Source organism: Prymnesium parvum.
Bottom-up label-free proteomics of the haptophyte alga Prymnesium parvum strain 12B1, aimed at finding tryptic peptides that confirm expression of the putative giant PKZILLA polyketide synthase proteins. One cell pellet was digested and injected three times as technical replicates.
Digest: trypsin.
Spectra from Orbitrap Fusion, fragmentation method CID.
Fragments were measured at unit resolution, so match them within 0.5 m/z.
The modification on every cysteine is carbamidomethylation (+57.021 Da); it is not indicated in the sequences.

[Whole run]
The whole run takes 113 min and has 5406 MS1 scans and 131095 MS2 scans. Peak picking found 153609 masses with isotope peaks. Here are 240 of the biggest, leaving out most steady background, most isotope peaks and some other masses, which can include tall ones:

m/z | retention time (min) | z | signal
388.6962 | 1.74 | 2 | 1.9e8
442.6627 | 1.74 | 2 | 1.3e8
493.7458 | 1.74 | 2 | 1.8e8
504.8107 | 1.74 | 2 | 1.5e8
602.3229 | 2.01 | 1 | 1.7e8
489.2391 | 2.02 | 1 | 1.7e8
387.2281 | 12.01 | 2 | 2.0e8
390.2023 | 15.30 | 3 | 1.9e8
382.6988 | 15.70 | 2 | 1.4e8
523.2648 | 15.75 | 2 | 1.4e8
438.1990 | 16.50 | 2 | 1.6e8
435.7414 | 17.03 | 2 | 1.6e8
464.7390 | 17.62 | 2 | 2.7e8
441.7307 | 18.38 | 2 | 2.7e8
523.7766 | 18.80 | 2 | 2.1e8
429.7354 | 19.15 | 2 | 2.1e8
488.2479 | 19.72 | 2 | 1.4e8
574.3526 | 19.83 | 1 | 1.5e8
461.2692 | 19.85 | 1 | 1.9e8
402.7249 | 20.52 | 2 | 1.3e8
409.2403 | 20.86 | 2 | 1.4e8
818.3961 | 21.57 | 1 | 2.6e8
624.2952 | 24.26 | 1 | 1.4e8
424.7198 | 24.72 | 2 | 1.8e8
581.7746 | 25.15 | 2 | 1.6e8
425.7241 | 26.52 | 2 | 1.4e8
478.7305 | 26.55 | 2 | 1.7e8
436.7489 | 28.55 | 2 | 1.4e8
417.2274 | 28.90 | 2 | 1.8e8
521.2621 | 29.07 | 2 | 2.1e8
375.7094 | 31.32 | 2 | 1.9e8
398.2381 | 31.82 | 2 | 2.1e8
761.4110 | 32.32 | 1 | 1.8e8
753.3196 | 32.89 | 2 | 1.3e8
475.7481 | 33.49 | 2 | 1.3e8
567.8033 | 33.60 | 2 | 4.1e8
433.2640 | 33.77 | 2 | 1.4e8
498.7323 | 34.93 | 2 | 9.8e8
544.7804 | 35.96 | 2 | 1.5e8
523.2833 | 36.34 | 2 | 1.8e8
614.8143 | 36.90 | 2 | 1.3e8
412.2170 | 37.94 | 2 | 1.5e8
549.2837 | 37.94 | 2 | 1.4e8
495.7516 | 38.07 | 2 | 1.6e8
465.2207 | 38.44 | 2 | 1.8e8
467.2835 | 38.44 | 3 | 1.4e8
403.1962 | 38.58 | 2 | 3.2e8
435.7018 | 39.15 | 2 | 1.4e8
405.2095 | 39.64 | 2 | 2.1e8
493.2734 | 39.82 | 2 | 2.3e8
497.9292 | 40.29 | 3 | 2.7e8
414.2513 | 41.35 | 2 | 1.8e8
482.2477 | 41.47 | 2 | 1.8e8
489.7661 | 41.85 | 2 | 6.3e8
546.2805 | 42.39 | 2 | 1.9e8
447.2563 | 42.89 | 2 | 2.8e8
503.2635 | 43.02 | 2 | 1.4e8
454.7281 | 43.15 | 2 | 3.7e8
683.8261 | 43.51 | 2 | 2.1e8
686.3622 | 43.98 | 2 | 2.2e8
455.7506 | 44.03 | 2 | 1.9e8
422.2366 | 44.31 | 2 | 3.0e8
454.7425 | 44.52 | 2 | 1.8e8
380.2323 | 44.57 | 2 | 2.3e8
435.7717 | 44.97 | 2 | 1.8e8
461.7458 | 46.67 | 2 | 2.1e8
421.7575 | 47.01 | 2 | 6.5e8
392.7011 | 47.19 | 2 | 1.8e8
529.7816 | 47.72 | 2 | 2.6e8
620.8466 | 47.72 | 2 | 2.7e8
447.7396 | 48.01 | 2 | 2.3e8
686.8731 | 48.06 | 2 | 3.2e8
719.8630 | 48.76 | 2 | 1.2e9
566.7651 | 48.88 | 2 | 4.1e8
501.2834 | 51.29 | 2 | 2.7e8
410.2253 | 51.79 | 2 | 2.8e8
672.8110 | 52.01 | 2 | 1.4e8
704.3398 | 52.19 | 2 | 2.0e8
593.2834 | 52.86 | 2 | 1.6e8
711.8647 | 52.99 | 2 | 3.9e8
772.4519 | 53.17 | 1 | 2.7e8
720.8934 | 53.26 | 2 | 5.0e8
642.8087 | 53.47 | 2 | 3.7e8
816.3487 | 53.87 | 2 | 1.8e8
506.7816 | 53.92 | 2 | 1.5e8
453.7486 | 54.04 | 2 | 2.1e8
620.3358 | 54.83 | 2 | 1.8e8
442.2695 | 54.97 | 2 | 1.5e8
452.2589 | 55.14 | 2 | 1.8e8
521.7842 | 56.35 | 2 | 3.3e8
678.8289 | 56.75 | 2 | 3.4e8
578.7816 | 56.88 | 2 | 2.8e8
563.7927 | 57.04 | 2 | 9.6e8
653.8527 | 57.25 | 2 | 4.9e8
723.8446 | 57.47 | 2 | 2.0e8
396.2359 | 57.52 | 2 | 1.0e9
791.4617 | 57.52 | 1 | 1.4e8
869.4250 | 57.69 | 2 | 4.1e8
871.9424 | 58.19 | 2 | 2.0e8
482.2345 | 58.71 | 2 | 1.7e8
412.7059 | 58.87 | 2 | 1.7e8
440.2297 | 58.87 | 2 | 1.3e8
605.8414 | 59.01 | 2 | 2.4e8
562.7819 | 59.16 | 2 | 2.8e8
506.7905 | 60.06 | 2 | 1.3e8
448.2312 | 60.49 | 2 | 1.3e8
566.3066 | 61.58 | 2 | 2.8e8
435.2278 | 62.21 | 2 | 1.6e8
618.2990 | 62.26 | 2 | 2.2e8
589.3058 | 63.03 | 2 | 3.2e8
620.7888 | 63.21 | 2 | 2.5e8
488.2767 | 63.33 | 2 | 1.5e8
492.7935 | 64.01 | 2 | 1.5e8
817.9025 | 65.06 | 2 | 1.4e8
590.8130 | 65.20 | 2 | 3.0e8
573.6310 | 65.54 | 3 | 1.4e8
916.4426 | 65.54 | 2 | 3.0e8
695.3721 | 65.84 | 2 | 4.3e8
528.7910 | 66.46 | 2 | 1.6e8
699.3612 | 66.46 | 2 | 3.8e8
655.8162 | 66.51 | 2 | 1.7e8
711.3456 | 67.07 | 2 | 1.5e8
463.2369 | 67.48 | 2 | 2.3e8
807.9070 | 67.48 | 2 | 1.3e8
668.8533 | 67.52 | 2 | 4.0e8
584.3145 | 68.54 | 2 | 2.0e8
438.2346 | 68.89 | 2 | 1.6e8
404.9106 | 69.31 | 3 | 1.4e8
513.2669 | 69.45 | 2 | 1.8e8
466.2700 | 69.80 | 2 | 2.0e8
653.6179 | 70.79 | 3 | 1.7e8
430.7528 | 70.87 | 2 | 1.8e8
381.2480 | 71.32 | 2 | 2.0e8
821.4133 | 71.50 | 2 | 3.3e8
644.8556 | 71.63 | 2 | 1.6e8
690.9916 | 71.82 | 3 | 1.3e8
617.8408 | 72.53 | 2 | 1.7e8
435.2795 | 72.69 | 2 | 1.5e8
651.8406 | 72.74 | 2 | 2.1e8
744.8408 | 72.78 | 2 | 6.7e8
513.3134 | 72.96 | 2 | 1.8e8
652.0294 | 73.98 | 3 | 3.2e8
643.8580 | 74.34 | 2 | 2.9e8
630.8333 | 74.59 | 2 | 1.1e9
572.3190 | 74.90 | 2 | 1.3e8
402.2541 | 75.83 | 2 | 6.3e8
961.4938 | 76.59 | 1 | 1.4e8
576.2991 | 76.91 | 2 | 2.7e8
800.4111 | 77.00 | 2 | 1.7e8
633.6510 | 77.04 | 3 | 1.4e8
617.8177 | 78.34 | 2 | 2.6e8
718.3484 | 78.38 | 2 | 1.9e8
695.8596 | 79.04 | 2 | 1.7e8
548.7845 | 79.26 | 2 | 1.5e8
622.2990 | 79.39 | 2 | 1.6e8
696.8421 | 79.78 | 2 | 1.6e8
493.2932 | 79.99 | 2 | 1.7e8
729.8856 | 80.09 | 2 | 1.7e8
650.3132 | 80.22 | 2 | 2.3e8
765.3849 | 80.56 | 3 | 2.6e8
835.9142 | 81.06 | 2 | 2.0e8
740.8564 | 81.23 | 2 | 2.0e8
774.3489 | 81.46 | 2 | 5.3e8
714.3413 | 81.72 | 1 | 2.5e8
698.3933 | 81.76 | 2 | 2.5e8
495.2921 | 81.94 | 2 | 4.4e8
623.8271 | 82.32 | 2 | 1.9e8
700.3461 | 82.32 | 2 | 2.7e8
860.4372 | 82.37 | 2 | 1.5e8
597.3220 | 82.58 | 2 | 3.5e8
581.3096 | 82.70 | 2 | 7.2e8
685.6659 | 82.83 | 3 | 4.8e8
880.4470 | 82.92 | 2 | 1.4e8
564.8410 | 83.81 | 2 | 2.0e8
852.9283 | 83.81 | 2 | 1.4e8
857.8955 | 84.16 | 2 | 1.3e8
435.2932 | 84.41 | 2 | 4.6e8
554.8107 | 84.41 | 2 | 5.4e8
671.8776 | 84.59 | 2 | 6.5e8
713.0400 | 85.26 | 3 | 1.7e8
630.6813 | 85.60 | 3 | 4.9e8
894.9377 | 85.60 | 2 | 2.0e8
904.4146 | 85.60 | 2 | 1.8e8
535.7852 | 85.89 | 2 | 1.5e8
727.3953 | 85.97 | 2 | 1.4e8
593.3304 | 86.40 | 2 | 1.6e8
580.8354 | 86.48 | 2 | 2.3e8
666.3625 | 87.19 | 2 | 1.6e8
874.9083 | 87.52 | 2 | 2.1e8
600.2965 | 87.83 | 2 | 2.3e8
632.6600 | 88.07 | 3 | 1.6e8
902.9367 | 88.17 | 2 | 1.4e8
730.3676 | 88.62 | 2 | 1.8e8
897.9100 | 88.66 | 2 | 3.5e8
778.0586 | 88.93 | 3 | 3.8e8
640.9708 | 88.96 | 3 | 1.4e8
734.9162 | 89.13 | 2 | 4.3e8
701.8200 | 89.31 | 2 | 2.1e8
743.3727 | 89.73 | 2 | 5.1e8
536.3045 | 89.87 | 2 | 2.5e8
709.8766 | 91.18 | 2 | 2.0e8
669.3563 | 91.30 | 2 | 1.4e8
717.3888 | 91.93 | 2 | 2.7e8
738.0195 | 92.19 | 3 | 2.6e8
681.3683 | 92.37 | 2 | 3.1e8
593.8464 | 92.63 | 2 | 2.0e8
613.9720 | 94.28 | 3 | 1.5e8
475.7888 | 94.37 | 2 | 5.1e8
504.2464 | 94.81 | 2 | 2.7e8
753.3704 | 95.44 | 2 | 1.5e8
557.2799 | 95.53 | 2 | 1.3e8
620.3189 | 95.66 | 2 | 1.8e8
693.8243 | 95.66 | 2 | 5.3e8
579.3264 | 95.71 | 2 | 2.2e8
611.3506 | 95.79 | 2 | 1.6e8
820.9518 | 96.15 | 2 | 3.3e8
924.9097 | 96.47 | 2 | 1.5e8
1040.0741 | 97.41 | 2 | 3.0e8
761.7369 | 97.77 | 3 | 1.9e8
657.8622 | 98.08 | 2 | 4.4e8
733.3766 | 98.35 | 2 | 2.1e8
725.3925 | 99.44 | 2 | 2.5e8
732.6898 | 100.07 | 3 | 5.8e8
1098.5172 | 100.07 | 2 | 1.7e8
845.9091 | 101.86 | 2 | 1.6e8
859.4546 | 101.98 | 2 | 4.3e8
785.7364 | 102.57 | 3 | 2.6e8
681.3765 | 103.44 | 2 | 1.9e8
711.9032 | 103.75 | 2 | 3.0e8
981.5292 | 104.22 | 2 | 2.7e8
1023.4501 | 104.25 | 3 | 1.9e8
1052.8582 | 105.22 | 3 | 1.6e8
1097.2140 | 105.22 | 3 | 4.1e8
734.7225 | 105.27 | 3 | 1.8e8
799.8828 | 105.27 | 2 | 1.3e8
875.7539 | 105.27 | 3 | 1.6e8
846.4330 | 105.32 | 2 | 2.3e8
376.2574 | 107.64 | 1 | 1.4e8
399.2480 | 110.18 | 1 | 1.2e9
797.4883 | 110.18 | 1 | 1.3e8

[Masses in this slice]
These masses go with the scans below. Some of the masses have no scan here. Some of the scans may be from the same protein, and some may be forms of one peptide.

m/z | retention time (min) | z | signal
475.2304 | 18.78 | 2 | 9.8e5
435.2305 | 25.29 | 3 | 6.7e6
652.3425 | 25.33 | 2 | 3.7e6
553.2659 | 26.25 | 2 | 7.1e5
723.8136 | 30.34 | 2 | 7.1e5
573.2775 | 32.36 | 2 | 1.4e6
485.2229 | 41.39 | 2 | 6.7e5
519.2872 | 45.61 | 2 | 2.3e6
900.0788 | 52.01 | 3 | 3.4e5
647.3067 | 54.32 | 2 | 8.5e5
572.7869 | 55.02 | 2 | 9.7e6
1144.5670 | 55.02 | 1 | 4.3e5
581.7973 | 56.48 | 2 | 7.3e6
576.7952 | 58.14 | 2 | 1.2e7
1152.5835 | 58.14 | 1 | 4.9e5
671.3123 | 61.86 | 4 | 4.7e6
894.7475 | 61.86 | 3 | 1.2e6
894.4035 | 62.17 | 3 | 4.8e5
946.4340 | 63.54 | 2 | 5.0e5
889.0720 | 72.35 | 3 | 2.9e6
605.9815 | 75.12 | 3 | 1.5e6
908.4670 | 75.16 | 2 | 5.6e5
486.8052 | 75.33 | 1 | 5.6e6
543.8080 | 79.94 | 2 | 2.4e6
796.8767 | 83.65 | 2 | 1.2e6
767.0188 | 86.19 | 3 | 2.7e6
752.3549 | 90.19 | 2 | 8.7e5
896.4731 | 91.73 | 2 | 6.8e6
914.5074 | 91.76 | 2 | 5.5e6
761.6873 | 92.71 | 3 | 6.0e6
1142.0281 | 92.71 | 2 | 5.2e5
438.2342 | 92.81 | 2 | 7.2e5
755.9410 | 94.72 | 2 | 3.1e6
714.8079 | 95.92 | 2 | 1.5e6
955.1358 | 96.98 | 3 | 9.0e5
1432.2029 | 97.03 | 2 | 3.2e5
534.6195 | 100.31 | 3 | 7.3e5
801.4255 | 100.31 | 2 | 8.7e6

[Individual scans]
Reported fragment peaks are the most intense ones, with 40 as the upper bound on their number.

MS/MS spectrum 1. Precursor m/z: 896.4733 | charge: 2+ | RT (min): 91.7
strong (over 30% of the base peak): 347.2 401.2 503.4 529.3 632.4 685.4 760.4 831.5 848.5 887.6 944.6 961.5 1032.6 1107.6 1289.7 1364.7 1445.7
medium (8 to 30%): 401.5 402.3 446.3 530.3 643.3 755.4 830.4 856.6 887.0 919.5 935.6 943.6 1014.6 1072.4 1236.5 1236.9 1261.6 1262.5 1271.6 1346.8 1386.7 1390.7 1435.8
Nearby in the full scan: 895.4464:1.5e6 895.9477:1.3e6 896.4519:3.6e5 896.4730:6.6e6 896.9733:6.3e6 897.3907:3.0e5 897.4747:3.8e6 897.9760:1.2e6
Fragment assignments:
831.5  y8+
1445.7  b14+
760.4  y7+
1107.6  y10+
632.4  y6+
944.6  y9+
961.5  b9+
347.2  y3+
1364.7  y12+
503.4  y5+
1032.6  b10+
887.6  p-H2O++
1289.7  b12+
685.4  b7+
848.5  b8+
943.6  b9-H2O+
1435.8  y13+
1236.9  y11+
1346.8  b13+ or y12-H2O+
1014.6  b10-H2O+
446.3  y4+
1271.6  b12-H2O+
830.4  b8-H2O+
Ranked matches:
  AIATAQEYLAQEGVSLK (prob. 99%)

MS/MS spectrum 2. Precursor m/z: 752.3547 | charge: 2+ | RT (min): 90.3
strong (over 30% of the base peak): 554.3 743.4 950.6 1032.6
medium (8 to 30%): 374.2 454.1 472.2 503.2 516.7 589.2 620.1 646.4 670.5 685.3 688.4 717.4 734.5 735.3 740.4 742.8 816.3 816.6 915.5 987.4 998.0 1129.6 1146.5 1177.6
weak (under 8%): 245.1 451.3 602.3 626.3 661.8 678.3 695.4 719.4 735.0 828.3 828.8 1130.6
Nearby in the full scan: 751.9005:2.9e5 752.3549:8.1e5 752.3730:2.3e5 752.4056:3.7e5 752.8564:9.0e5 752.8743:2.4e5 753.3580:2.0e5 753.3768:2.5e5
Fragment assignments:
1032.6  y8+
743.4  p-H2O++
685.3  y5+
1129.6  y9-NH3+
472.2  b4+
1146.5  y9+
454.1  b4-H2O+
516.7  y8++
451.3  y3+
1130.6  y9-NH3+ M+1
245.1  b2+
Ranked matches:
  EDLNPSYSFYIR (prob. 80%)

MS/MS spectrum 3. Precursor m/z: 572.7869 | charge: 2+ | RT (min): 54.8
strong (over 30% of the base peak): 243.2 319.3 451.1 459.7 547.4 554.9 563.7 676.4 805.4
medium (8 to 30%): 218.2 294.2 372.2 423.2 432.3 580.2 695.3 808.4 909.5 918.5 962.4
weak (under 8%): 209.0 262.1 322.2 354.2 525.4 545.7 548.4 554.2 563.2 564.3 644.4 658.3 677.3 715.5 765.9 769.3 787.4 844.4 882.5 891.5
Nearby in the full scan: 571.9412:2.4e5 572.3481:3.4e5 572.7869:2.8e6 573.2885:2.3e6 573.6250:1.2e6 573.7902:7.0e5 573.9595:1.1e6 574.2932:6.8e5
Fragment assignments:
676.4  y6+
563.7  p-H2O++
547.4  y5+
459.7  y8++
805.4  y7+
319.3  y3+
695.3  b6-H2O+
432.3  y4+
808.4  b7-H2O+
580.2  b5-H2O+
918.5  y8+
909.5  b8-H2O+
218.2  y2+
787.4  y7-H2O+
322.2  b3-H2O+
209.0  b2-H2O+
658.3  y6-H2O+
548.4  y5+ M+1
677.3  y6+ M+1
Ranked matches:
  EPLEEDLTAK (prob. 99%)

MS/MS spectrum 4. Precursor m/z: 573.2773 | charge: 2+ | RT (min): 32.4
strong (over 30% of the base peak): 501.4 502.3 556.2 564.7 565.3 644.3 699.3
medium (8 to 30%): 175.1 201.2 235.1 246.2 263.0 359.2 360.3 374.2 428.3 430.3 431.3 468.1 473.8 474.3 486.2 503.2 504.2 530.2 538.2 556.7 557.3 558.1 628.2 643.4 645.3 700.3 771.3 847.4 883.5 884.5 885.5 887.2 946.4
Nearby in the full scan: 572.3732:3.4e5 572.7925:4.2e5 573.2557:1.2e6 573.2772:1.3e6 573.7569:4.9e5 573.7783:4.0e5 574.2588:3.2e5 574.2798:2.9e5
Fragment assignments:
564.7  p-H2O++
556.2  b6-H2O+
699.3  b8-NH3+
501.4  y5+
643.4  y7+
246.2  y2+
359.2  y3+
503.2  b5+
430.3  y4+
883.5  b10-NH3+
486.2  b5-NH3+
700.3  b8-NH3+ M+1
374.2  b4+
628.2  b7-NH3+
175.1  y1+
Ranked matches:
  SGDNEAAAAIAR (prob. 99%)

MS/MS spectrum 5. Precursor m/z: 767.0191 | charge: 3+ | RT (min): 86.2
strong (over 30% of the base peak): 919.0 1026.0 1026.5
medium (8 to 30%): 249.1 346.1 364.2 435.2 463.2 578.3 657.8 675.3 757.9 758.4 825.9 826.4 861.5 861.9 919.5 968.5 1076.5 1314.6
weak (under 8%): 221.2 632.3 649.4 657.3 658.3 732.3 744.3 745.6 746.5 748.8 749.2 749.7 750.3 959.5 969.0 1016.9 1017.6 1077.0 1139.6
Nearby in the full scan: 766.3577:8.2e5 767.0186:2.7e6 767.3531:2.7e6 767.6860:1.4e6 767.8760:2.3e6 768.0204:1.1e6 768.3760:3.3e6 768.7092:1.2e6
Fragment assignments:
1026.0  y18++
919.0  y16++
968.5  y17++
825.9  y14++
861.5  y15++
364.2  b3+
346.1  b3-H2O+
435.2  a4+
578.3  b5+
463.2  b4+
249.1  b2+
1076.5  y19++
649.4  b6+
632.3  b6-NH3+
744.3  b7-H2O+
221.2  a2+
Ranked matches:
  FTDVDALNTYVTGHNDELM[Oxidation]K (prob. 90%)

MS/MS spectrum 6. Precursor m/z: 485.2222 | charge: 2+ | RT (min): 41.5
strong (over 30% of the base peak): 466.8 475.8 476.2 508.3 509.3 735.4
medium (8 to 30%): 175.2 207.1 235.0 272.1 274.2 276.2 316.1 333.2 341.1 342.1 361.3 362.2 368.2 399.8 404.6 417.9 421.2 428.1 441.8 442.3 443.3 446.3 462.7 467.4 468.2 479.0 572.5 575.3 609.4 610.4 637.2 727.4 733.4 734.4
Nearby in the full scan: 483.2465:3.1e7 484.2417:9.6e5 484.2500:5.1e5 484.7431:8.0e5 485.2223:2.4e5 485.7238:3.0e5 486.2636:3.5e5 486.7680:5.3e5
Fragment assignments:
475.8  p-H2O++
735.4  y6+
235.0  b2+
207.1  a2+
333.2  y3+
175.2  y1+
368.2  y6++
441.8  y7++
446.3  y4+
575.3  y5+
637.2  b5+
276.2  y2+
Ranked matches:
  SFCEIGTR (prob. 98%)

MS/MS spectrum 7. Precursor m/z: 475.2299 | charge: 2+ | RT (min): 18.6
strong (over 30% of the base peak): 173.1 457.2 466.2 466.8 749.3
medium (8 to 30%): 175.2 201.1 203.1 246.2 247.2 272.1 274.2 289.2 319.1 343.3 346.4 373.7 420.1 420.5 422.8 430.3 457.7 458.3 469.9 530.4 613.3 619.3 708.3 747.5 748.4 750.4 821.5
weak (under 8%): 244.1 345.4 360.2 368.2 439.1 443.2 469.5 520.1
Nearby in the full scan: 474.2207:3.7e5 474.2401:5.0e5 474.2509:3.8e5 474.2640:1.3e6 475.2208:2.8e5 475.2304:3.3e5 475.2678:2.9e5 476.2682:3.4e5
Fragment assignments:
466.2  p-H2O++
749.3  y7+
173.1  a2+
175.2  y1+
750.4  y7+ M+1
201.1  b2+
420.1  y4+
319.1  y3+
613.3  b6-H2O+
530.4  b5+
Ranked matches:
  TVDDVTSGR (prob. 45%)

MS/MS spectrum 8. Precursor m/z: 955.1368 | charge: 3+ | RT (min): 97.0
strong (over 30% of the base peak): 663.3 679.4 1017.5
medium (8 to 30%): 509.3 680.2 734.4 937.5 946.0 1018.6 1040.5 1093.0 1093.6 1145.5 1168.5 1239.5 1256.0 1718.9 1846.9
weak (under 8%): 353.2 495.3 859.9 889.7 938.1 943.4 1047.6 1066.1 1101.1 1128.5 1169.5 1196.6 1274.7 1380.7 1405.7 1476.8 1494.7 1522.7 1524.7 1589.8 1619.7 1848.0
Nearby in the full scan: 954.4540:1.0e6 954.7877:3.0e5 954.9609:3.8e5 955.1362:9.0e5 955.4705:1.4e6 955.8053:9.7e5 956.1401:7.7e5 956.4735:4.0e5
Fragment assignments:
1017.5  y9+
679.4  b8+
663.3  y5+
1093.0  y21++
734.4  y6+
1846.9  b20+
509.3  y9++ or a6+
1145.5  y10+
1256.0  y25++
1018.6  y9+ M+1
1718.9  b19+
680.2  b8+ M+1
1405.7  b16+
1101.1  b24++
1274.7  y11+
859.9  b19++
1047.6  b12+
1476.8  b17+
1589.8  b18+
353.2  b4+
1848.0  b20+ M+1
Ranked matches:
  ALPAPSAAPGTLGDGEALEQPDAAPDYLR (prob. 90%)

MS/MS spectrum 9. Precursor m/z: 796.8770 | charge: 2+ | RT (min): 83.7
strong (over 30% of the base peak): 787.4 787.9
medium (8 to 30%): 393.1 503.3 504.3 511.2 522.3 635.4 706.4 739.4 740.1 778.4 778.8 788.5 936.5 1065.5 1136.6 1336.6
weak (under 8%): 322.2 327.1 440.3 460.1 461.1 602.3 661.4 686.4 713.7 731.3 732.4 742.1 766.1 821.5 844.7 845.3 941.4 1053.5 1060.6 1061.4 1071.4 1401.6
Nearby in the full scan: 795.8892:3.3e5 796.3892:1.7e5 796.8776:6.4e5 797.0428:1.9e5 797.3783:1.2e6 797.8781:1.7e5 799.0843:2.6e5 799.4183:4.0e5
Fragment assignments:
787.9  p-H2O++
1136.6  y10+
522.3  y4+
1065.5  y9+
936.5  y8+
393.1  y3+
706.4  y6+
511.2  b5-NH3+
635.4  y5+
1336.6  y12+
941.4  b9-NH3+
1053.5  b10-H2O+
327.1  b3-NH3+
322.2  y2+
821.5  y7+
440.3  b4-NH3+
1401.6  b13-NH3+
Ranked matches:
  QQSLAEDDAIEAFR (prob. 99%)

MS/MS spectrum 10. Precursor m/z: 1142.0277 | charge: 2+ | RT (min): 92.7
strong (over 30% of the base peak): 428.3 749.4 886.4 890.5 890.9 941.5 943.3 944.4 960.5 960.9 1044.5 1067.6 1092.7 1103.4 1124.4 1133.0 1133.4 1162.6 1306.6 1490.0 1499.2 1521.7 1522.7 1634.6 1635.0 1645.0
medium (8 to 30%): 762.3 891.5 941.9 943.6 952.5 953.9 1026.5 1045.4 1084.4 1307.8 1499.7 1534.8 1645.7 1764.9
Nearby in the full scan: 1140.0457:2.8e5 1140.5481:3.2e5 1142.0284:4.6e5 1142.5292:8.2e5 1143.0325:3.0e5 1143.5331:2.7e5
Fragment assignments:
1044.5  y9+
1521.7  y13+
1522.7  y13+ M+1
1306.6  y11+
943.3  y8+
749.4  y6+
960.9  y17++
886.4  y7+
1635.0  y14+
1133.0  p-H2O++
762.3  b7+
1026.5  y9-H2O+
1534.8  b14+
1045.4  y9+ M+1
1307.8  y11+ M+1
Ranked matches:
  FTDVDALNTYVTGHNDELMK (prob. 90%)

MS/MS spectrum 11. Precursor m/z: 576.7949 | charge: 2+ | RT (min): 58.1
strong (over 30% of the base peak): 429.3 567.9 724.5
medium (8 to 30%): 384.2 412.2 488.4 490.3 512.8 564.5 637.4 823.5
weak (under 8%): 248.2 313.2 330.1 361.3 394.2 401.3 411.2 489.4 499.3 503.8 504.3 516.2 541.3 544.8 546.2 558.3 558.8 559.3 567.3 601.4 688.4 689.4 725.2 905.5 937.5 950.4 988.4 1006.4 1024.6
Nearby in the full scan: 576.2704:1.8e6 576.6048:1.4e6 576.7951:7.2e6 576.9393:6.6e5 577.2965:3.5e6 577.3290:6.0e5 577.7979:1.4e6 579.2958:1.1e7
Fragment assignments:
724.5  y6+
567.9  p-H2O++
429.3  b5+
412.2  b5-NH3+
637.4  y5+
488.4  a6+
823.5  y7+
490.3  y4+
512.8  y9++
411.2  b5-H2O+
401.3  a5+
361.3  y3+
937.5  y8+
248.2  y2+
516.2  b6+
313.2  b4-NH3+
330.1  b4+
499.3  b6-NH3+
905.5  b9+
541.3  y10++
1024.6  y9+
Ranked matches:
  AGSNVSFELTK (prob. 99%)

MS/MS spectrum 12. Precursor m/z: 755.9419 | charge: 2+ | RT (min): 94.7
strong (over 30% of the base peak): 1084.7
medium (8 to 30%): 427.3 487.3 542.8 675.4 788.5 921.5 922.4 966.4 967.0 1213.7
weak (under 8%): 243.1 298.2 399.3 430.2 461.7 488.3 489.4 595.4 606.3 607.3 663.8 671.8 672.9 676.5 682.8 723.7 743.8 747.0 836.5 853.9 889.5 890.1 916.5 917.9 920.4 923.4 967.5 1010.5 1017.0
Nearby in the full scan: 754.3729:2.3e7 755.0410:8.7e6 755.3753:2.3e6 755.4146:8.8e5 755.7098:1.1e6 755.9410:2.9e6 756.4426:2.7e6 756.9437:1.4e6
Fragment assignments:
1084.7  y12+
427.3  b4+
542.8  y12++
675.4  y7+
1213.7  y13+
788.5  y8+
607.3  y13++
663.8  y14++
836.5  b9+
747.0  p-H2O++
399.3  a4+
298.2  b3+
676.5  y7+ M+1
916.5  y10+
489.4  y5+
595.4  b6+
Ranked matches:
  ALLEPAGAISVAGLTK (prob. 99%)

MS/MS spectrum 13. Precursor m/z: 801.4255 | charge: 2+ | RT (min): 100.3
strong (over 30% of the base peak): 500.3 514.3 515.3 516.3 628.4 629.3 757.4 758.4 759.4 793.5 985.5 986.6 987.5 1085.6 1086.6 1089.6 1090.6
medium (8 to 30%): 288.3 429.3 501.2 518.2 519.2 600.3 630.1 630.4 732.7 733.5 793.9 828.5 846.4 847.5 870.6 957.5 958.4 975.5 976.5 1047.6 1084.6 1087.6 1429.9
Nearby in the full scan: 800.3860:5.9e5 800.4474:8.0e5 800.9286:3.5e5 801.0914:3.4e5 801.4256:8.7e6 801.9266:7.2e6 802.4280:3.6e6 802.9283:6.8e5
Fragment assignments:
628.4  y5+
514.3  y4+
757.4  y6+
985.5  y8+
500.3  b5-H2O+
1084.6  y9+
518.2  b5+
288.3  y2+
870.6  y7+
Ranked matches:
  FVASIVDLENPELR (prob. 99%)

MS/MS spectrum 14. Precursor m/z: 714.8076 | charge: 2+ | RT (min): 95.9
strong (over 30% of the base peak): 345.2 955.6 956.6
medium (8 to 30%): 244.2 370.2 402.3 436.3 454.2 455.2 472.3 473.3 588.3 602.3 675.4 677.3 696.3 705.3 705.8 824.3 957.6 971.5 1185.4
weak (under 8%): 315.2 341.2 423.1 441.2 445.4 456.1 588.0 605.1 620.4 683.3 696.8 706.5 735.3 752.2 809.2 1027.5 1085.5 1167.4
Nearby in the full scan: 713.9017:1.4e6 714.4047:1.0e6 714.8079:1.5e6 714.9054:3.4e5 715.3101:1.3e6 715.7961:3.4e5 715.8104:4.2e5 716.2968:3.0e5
Fragment assignments: none made
Ranked matches: unknown

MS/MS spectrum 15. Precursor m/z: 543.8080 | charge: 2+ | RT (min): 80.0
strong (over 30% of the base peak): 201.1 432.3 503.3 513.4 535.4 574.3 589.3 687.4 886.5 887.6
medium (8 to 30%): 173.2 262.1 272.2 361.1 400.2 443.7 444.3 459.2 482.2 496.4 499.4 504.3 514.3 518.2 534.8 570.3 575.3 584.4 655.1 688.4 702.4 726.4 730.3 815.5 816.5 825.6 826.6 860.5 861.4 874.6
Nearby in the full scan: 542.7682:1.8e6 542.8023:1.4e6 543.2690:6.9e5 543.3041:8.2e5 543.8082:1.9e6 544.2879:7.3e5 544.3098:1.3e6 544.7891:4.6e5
Fragment assignments:
574.3  y6+
886.5  y9+
513.4  b5+
503.3  y5+
687.4  y7+
201.1  b2+
887.6  y9+ M+1
432.3  y4+
173.2  a2+
815.5  y8+
584.4  b6+
262.1  y2+
400.2  b4+
272.2  b3+
575.3  y6+ M+1
361.1  y3+
534.8  p-H2O++
816.5  y8+ M+1
825.6  b9+
443.7  y9++
504.3  y5+ M+1
826.6  b9+ M+1
688.4  y7+ M+1
514.3  b5+ M+1
726.4  b8+
Ranked matches:
  SLAQLAAAVDK (prob. 99%)

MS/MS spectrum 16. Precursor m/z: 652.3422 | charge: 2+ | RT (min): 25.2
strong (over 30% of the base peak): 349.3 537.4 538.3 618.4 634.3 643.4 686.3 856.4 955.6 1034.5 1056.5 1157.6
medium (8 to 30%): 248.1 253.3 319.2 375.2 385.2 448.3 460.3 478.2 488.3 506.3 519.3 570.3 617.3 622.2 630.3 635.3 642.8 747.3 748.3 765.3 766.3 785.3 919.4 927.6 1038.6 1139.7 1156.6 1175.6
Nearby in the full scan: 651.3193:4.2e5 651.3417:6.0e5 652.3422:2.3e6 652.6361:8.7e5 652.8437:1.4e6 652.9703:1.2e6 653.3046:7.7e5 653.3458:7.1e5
Fragment assignments:
955.6  b9+
643.4  p-H2O++
686.3  b6+
618.4  y6+
349.3  y3+
856.4  b8+
1056.5  b10+
1157.6  b11+
1034.5  y10+
785.3  b7+
1038.6  b10-H2O+
248.1  y2+
519.3  y5+
1139.7  b11-H2O+
919.4  y9+
385.2  b3+
448.3  y4+
460.3  y9++
253.3  b2-NH3+
Ranked matches:
  IRDGEDVAVTTK (prob. 99%)

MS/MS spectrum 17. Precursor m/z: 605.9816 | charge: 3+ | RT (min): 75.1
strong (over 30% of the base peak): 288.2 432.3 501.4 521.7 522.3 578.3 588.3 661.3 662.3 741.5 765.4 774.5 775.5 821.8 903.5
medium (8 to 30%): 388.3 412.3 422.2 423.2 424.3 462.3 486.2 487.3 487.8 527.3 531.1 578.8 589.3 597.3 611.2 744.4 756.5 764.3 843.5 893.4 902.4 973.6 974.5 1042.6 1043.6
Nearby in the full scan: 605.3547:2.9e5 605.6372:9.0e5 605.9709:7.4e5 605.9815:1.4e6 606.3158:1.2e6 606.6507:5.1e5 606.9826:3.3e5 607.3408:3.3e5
Fragment assignments:
661.3  y5+
288.2  y2+
578.3  b12++
774.5  y6+
501.4  y4+
821.8  b16++
521.7  b11++
432.3  b4+
843.5  b8+
973.6  y9+
902.4  y8+
487.3  y9++
486.2  b10++
744.4  b7+
422.2  b8++
1042.6  b11+
Ranked matches:
  SESKPNTVAGAICNVIR (prob. 99%)

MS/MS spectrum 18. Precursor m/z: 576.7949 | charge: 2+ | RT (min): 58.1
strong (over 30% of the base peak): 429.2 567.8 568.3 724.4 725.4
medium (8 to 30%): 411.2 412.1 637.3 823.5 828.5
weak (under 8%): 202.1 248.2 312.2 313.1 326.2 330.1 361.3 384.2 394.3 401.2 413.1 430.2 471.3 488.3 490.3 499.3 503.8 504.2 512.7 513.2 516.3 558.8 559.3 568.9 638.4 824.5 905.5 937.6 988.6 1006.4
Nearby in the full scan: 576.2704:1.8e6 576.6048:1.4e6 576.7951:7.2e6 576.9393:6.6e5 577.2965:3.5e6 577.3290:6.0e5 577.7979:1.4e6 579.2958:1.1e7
Same precursor as scan 11 and at about the same time. Recurring here: that scan's y2+, y3+, y4+, y5+, y6+, y7+, y8+ and y9++.
Fragment assignments:
724.4  y6+
567.8  p-H2O++
429.2  b5+
725.4  y6+ M+1
412.1  b5-NH3+
823.5  y7+
637.3  y5+
411.2  b5-H2O+
490.3  y4+
361.3  y3+
248.2  y2+
430.2  b5+ M+1
516.3  b6+
512.7  y9++
499.3  b6-NH3+
312.2  b4-H2O+
413.1  b5-NH3+ M+1
937.6  y8+
401.2  a5+
638.4  y5+ M+1
824.5  y7+ M+1
330.1  b4+
488.3  a6+
1006.4  b10+
988.6  b10-H2O+
905.5  b9+
Ranked matches:
  AGSNVSFELTK (prob. 99%)

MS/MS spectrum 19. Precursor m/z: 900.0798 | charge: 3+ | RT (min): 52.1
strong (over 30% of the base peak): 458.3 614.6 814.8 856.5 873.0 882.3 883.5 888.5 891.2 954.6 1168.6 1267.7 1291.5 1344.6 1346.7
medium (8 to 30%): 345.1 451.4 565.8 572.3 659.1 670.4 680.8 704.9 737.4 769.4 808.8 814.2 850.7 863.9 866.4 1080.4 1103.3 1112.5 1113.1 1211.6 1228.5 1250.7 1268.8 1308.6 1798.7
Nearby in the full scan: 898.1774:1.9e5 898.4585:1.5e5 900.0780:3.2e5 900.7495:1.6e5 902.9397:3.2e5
Fragment assignments:
458.3  y4+
883.5  y8+
1267.7  y12+
873.0  b17++
1168.6  y11+
954.6  y9+
814.8  b16-H2O++ or b16-NH3++
769.4  y7+
863.9  b17-H2O++
1228.5  b12-NH3+
866.4  y8-NH3+
572.3  b6-H2O+
1250.7  y12-NH3+
737.4  y21+++
1268.8  y12+ M+1
Ranked matches:
  QGSSETDHM[Oxidation]ANASVVDVANSSHPTLK (prob. 90%)

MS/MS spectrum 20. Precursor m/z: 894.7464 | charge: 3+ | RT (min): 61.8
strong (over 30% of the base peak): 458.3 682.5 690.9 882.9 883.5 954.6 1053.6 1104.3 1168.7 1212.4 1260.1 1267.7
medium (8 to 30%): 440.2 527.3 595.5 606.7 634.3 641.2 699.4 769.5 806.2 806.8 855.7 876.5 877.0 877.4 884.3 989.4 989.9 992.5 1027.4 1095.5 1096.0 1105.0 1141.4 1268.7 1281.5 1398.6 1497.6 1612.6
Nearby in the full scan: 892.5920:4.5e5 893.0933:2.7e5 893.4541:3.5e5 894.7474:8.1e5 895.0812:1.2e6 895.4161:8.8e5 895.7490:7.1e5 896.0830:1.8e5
Against scan 19, the neutral mass is about 16.00 Da lighter. Shared peaks include that scan's y4+, y7+, y8+, y9+, y11+ and y12+.
Fragment assignments:
883.5  y8+
458.3  y4+
954.6  y9+
1168.7  y11+
1267.7  y12+
682.5  y6+
1053.6  y10+
1212.4  b24++
1398.6  b14-NH3+
595.5  y5+
769.5  y7+
1027.4  b10-NH3+
527.3  y10++
989.9  y19++
855.7  y17++
884.3  y8+ M+1
634.3  y12++
699.4  b14-H2O++
Ranked matches:
  QGSSETDHMANASVVDVANSSHPTLK (prob. 99%)

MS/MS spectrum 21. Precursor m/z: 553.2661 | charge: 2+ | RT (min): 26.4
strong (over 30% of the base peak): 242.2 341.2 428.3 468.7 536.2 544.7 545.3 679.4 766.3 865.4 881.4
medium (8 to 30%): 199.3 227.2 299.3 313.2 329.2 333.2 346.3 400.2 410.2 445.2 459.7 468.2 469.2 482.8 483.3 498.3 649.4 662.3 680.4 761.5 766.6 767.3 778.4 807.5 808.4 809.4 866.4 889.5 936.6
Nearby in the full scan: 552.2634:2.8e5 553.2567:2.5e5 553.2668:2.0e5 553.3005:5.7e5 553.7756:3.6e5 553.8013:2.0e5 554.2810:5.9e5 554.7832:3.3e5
Fragment assignments: none made
Ranked matches: none found

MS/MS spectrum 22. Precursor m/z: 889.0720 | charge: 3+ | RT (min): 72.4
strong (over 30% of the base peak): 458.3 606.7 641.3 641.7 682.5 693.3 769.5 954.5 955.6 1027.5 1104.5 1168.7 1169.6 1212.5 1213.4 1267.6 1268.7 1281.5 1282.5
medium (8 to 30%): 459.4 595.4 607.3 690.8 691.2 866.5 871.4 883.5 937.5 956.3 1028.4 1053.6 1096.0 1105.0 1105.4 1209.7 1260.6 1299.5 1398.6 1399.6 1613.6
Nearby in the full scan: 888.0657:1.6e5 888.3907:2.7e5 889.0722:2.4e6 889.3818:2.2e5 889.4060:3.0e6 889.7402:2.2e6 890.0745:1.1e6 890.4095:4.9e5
Relative to scan 20, the neutral mass is about 17.02 Da lighter. Shared peaks include that scan's y5+, y6+, y7+, y8+, y9+, y10+, y11+ and y12+.
Fragment assignments:
954.5  y9+
458.3  y4+
1168.7  y11+
955.6  y9+ M+1
1169.6  y11+ M+1
1267.6  y12+
606.7  b12++
1104.5  b22++
641.3  b13-H2O++
769.5  y7+
1027.5  b10+
1212.5  b12+
1268.7  y12+ M+1
682.5  y6+
690.8  b14-H2O++
883.5  y8+
1399.6  b14+ M+1
1398.6  b14+
866.5  y8-NH3+
1028.4  b10+ M+1
1299.5  b13+
1053.6  y10+
937.5  y9-NH3+
459.4  y4+ M+1
595.4  y5+
Ranked matches:
  [Gln->pyro-Glu]-QGSSETDHMANASVVDVANSSHPTLK (prob. 99%)

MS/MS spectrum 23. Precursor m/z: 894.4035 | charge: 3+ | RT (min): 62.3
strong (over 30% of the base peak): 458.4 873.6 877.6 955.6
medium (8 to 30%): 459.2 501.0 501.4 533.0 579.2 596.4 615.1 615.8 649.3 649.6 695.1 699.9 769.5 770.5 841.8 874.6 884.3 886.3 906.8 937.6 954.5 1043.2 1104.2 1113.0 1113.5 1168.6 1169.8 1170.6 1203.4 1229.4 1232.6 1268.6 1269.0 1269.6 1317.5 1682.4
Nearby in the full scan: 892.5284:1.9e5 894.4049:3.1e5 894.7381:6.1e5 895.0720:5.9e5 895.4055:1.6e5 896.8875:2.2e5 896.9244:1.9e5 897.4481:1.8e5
Relative to scan 22, this peptide measures about 15.99 Da heavier. Shared peaks include that scan's y4+, y7+, y9+ and y11+. Shifted by that mass, divided by the ion's charge: scan 22's b10+ to 1043.2, b12++ to 615.1.
Fragment assignments:
458.4  y4+
955.6  b9-NH3+
954.5  y9+
649.3  b13-H2O++
1168.6  y11+
1169.8  y11+ M+1
769.5  y7+
579.2  b11++
937.6  y9-NH3+
615.1  b12++
1113.0  b22++
1043.2  b10+
Ranked matches:
  [Gln->pyro-Glu]-QGSSETDHM[Oxidation]ANASVVDVANSSHPTLK (prob. 90%)

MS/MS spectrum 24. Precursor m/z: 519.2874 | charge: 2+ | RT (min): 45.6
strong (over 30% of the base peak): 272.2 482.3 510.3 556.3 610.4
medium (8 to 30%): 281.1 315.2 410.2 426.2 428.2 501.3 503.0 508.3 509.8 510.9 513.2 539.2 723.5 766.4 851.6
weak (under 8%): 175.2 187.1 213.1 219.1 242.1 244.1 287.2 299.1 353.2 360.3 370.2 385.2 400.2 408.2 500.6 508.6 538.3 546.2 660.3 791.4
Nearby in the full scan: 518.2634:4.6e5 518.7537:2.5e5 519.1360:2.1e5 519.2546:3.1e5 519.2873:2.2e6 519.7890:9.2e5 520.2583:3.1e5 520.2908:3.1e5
Fragment assignments:
482.3  y4+
610.4  y5+
510.3  p-H2O++
556.3  b6+
272.2  y2+
766.4  b8+
723.5  y6+
428.2  b5+
426.2  y8++
539.2  b6-NH3+
410.2  b5-H2O+
315.2  b4+
851.6  y8+
538.3  b6-H2O+
244.1  b3+
400.2  a5+
287.2  a4+
187.1  b2+
175.2  y1+
385.2  y3+
Ranked matches:
  GEGALQPIPR (prob. 99%)

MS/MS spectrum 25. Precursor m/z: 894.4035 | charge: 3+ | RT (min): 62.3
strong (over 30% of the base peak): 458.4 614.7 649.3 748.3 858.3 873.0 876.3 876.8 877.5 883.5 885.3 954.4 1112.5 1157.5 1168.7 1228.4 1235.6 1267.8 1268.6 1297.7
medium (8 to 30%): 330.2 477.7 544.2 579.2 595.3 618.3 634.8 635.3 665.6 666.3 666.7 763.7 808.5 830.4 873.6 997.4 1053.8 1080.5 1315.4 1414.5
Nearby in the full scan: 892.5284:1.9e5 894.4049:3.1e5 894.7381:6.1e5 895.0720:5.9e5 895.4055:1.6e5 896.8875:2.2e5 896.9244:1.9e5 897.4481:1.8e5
The same precursor as scan 23 and at about the same time. Recurring here: that scan's b11++, b12++, y4+, y9+ and y11+.
Fragment assignments:
954.4  y9+
1168.7  y11+
458.4  y4+
1267.8  y12+
1112.5  b22++
614.7  b12++
1228.4  b12+
883.5  y8+
649.3  b13-H2O++
1268.6  y12+ M+1
1157.5  b11+
1053.8  y10+
1414.5  b14+
997.4  y19++
595.3  y5+
665.6  y19+++
579.2  b11++
477.7  y9++ or b9-H2O++
808.5  b8-NH3+ or b24+++
1315.4  b13+
Ranked matches:
  [Gln->pyro-Glu]-QGSSETDHM[Oxidation]ANASVVDVANSSHPTLK (prob. 90%)

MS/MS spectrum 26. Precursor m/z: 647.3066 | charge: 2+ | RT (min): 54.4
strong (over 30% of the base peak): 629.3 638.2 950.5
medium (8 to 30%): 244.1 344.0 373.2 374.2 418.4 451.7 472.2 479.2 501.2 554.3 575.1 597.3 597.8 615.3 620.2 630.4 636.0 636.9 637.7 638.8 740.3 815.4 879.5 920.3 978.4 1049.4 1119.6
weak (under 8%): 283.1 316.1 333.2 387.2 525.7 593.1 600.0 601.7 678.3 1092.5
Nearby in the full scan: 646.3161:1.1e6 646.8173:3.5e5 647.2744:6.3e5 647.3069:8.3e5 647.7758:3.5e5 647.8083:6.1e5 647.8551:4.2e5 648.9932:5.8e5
Fragment assignments:
638.2  p-H2O++
950.5  y8+
373.2  y3-NH3+
879.5  y7+
501.2  y4-H2O+
620.2  y5+
344.0  b3+
1049.4  y9+
575.1  b5+
244.1  y2-NH3+
387.2  a4+
316.1  a3+
525.7  y9++
Ranked matches:
  FPVACVTEENK (prob. 99%)

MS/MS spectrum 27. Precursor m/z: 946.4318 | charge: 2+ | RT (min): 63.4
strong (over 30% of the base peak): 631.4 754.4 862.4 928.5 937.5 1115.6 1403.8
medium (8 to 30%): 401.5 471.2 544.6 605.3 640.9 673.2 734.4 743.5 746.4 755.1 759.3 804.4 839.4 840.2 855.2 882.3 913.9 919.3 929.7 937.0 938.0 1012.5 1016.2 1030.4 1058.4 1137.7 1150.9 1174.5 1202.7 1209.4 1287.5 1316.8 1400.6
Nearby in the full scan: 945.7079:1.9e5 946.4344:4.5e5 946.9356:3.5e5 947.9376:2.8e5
Fragment assignments:
1115.6  y11+
862.4  y8+
1403.8  y14+
937.5  p-H2O++
605.3  y5+
471.2  b6-H2O+
1316.8  y13+
1202.7  y12+
1400.6  b16+
1030.4  b12+
734.4  y6+
1058.4  y10+
673.2  b8-NH3+
759.3  b9-H2O+
1012.5  b12-H2O+
1287.5  b15+
Ranked matches:
  GGTAAMSNSGPVGAELEESK (prob. 99%)

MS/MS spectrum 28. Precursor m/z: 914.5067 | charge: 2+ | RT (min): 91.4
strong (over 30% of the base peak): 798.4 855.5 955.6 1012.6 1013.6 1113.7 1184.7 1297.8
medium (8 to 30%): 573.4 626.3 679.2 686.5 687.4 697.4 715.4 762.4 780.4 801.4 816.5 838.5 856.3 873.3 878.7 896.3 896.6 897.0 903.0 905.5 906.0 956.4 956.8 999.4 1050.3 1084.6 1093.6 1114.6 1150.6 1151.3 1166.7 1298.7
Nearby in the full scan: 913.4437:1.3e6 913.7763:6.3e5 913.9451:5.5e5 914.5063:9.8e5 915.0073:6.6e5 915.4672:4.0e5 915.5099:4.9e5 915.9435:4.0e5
Fragment assignments:
1012.6  y10+
955.6  y9+
1113.7  y11+
1013.6  y10+ M+1
855.5  b10-H2O+
798.4  b9-H2O+
1184.7  y12+
1297.8  y13+
905.5  p-H2O++
816.5  b9+
956.4  y9+ M+1
1298.7  y13+ M+1
1114.6  y11+ M+1
573.4  y5+
697.4  b8-H2O+
686.5  y6+
856.3  b10-H2O+ M+1
715.4  b8+
626.3  b7-H2O+
1166.7  y12-H2O+
Ranked matches:
  GSSLSVLATGPTAINQAIK (prob. 90%)

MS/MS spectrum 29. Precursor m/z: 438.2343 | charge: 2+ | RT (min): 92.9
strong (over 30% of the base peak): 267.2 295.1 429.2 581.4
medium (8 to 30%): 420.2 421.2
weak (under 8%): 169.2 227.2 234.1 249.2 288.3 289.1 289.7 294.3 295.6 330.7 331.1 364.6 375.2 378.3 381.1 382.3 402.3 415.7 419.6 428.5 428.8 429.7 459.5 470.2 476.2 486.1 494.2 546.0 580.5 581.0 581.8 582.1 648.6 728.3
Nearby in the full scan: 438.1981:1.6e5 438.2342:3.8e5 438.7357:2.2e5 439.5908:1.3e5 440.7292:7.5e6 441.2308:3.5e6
Fragment assignments:
581.4  y5+
267.2  a2+
429.2  p-H2O++
295.1  b2+
728.3  y6+
382.3  b3+
381.1  y3+
494.2  y4+
234.1  y2+
476.2  y4-H2O+
Ranked matches:
  FFSIFSK (prob. 99%)

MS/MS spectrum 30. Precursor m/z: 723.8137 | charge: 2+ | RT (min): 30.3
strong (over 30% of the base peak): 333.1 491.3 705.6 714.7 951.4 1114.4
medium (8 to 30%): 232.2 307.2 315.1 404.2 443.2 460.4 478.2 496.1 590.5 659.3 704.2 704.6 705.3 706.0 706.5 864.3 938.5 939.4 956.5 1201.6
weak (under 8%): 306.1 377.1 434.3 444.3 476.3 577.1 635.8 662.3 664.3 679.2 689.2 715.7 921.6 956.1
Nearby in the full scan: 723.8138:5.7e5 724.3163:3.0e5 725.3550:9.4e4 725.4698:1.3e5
Fragment assignments:
951.4  y9+
491.3  y5+
714.7  p-H2O++
333.1  y3+ or b4+
1114.4  y10+
864.3  y8+
956.5  b9+
478.2  b5-H2O+
939.4  b9-NH3+
938.5  b9-H2O+
232.2  y2+
704.2  y7+
1201.6  y11+
590.5  y6+
315.1  b4-H2O+ or y3-H2O+
404.2  y4+
496.1  b5+
664.3  y13-H2O++
635.8  y12-H2O++
476.3  y9++
Ranked matches:
  TGSSYSCNVSATGR (prob. 99%)

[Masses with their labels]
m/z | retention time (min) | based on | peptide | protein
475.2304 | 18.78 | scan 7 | TVDDVTSGR (only a guess) | Calmodulin (A0AB34JHB1), if the peptide is right
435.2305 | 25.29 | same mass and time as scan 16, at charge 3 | IRDGEDVAVTTK | DNA/RNA-binding protein Alba-like domain-containing protein (A0AB34KAF1)
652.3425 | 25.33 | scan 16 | IRDGEDVAVTTK | DNA/RNA-binding protein Alba-like domain-containing protein (A0AB34KAF1)
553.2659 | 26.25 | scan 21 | unassigned | -
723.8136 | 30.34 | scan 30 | TGSSYSCNVSATGR | Uncharacterized protein (A0AB34J6Z0)
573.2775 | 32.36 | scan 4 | SGDNEAAAAIAR | Calmodulin (A0AB34JHB1)
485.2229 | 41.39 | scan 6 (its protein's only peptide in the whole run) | SFCEIGTR | Trimethylguanosine synthase (A0AB34IH79) (rests on one peptide)
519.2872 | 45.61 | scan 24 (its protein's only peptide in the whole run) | GEGALQPIPR | Tyrosine specific protein phosphatases domain-containing protein (A0AB34K5I1) (rests on one peptide)
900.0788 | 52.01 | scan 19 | QGSSETDHM[Oxidation]ANASVVDVANSSHPTLK | DNA/RNA-binding protein Alba-like domain-containing protein (A0AB34KAF1)
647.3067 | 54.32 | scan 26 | FPVACVTEENK | Calmodulin (A0AB34JHB1)
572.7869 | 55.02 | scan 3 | EPLEEDLTAK | DNA/RNA-binding protein Alba-like domain-containing protein (A0AB34KAF1)
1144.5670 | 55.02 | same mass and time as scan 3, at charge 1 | EPLEEDLTAK | DNA/RNA-binding protein Alba-like domain-containing protein (A0AB34KAF1)
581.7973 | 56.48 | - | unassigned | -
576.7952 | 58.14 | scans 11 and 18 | AGSNVSFELTK | DNA/RNA-binding protein Alba-like domain-containing protein (A0AB34KAF1)
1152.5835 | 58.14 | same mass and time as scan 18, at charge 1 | AGSNVSFELTK | DNA/RNA-binding protein Alba-like domain-containing protein (A0AB34KAF1)
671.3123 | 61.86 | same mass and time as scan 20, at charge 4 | QGSSETDHMANASVVDVANSSHPTLK | DNA/RNA-binding protein Alba-like domain-containing protein (A0AB34KAF1)
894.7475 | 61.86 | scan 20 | QGSSETDHMANASVVDVANSSHPTLK | DNA/RNA-binding protein Alba-like domain-containing protein (A0AB34KAF1)
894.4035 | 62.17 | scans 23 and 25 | [Gln->pyro-Glu]-QGSSETDHM[Oxidation]ANASVVDVANSSHPTLK | DNA/RNA-binding protein Alba-like domain-containing protein (A0AB34KAF1)
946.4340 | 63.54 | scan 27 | GGTAAMSNSGPVGAELEESK | Eukaryotic translation initiation factor 2A (A0AB34JLY2)
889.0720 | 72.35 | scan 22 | [Gln->pyro-Glu]-QGSSETDHMANASVVDVANSSHPTLK | DNA/RNA-binding protein Alba-like domain-containing protein (A0AB34KAF1)
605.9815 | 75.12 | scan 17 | SESKPNTVAGAICNVIR | DNA/RNA-binding protein Alba-like domain-containing protein (A0AB34KAF1)
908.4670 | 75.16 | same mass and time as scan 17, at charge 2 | SESKPNTVAGAICNVIR | DNA/RNA-binding protein Alba-like domain-containing protein (A0AB34KAF1)
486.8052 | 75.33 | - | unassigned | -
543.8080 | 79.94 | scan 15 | SLAQLAAAVDK | Eukaryotic translation initiation factor 2A (A0AB34JLY2)
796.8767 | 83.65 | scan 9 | QQSLAEDDAIEAFR | Calmodulin (A0AB34JHB1)
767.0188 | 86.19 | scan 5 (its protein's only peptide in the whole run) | FTDVDALNTYVTGHNDELM[Oxidation]K | Stress-response A/B barrel domain-containing protein (A0AB34J823) (rests on one peptide)
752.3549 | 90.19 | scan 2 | EDLNPSYSFYIR (uncertain) | Tryptophan synthase beta chain-like PALP domain-containing protein (A0AB34ILK2), if the peptide is right
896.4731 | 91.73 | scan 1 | AIATAQEYLAQEGVSLK | DNA/RNA-binding protein Alba-like domain-containing protein (A0AB34KAF1)
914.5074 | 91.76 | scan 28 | GSSLSVLATGPTAINQAIK | DNA/RNA-binding protein Alba-like domain-containing protein (A0AB34KAF1)
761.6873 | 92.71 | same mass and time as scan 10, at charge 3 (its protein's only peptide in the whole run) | FTDVDALNTYVTGHNDELMK | Stress-response A/B barrel domain-containing protein (A0AB34J823) (rests on one peptide)
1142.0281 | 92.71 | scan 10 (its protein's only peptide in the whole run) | FTDVDALNTYVTGHNDELMK | Stress-response A/B barrel domain-containing protein (A0AB34J823) (rests on one peptide)
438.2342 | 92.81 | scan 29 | FFSIFSK | Uncharacterized protein (A0AB34J6Z0)
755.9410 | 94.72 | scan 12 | ALLEPAGAISVAGLTK | Tryptophan synthase beta chain-like PALP domain-containing protein (A0AB34ILK2)
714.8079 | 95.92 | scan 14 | unassigned | -
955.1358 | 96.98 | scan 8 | ALPAPSAAPGTLGDGEALEQPDAAPDYLR | Tryptophan synthase beta chain-like PALP domain-containing protein (A0AB34ILK2)
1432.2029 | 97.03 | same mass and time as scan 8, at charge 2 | ALPAPSAAPGTLGDGEALEQPDAAPDYLR | Tryptophan synthase beta chain-like PALP domain-containing protein (A0AB34ILK2)
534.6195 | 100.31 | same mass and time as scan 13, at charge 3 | FVASIVDLENPELR | DNA/RNA-binding protein Alba-like domain-containing protein (A0AB34KAF1)
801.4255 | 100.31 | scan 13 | FVASIVDLENPELR | DNA/RNA-binding protein Alba-like domain-containing protein (A0AB34KAF1)

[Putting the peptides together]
- Scans 1, 3, 11, 13, 16, 17, 18, 19, 20, 22, 23, 25 and 28: 8 peptides of DNA/RNA-binding protein Alba-like domain-containing protein (AB1Y20_000557, A0AB34KAF1). These scans cover residues 57-82, 85-101, 105-123, 153-163, 171-180, 196-207 and 218-248 of its 263 residues.
- Scans 4, 9 and 26: 3 peptides of Calmodulin (AB1Y20_020913, A0AB34JHB1). These scans cover residues 35-48, 346-356 and 746-757 of its 1164 residues. Scan 7 may belong here too.
- Scans 8 and 12: 2 peptides of Tryptophan synthase beta chain-like PALP domain-containing protein (AB1Y20_011326, A0AB34ILK2). These scans cover residues 52-80 and 355-370 of its 425 residues. Scan 2 may belong here too.
- Scans 15 and 27: 2 peptides of Eukaryotic translation initiation factor 2A (AB1Y20_017683, A0AB34JLY2). These scans cover residues 475-505 of its 613 residues.
- Scans 29 and 30: 2 peptides of Uncharacterized protein (AB1Y20_003575, A0AB34J6Z0). These scans cover residues 109-115 and 119-132 of its 158 residues.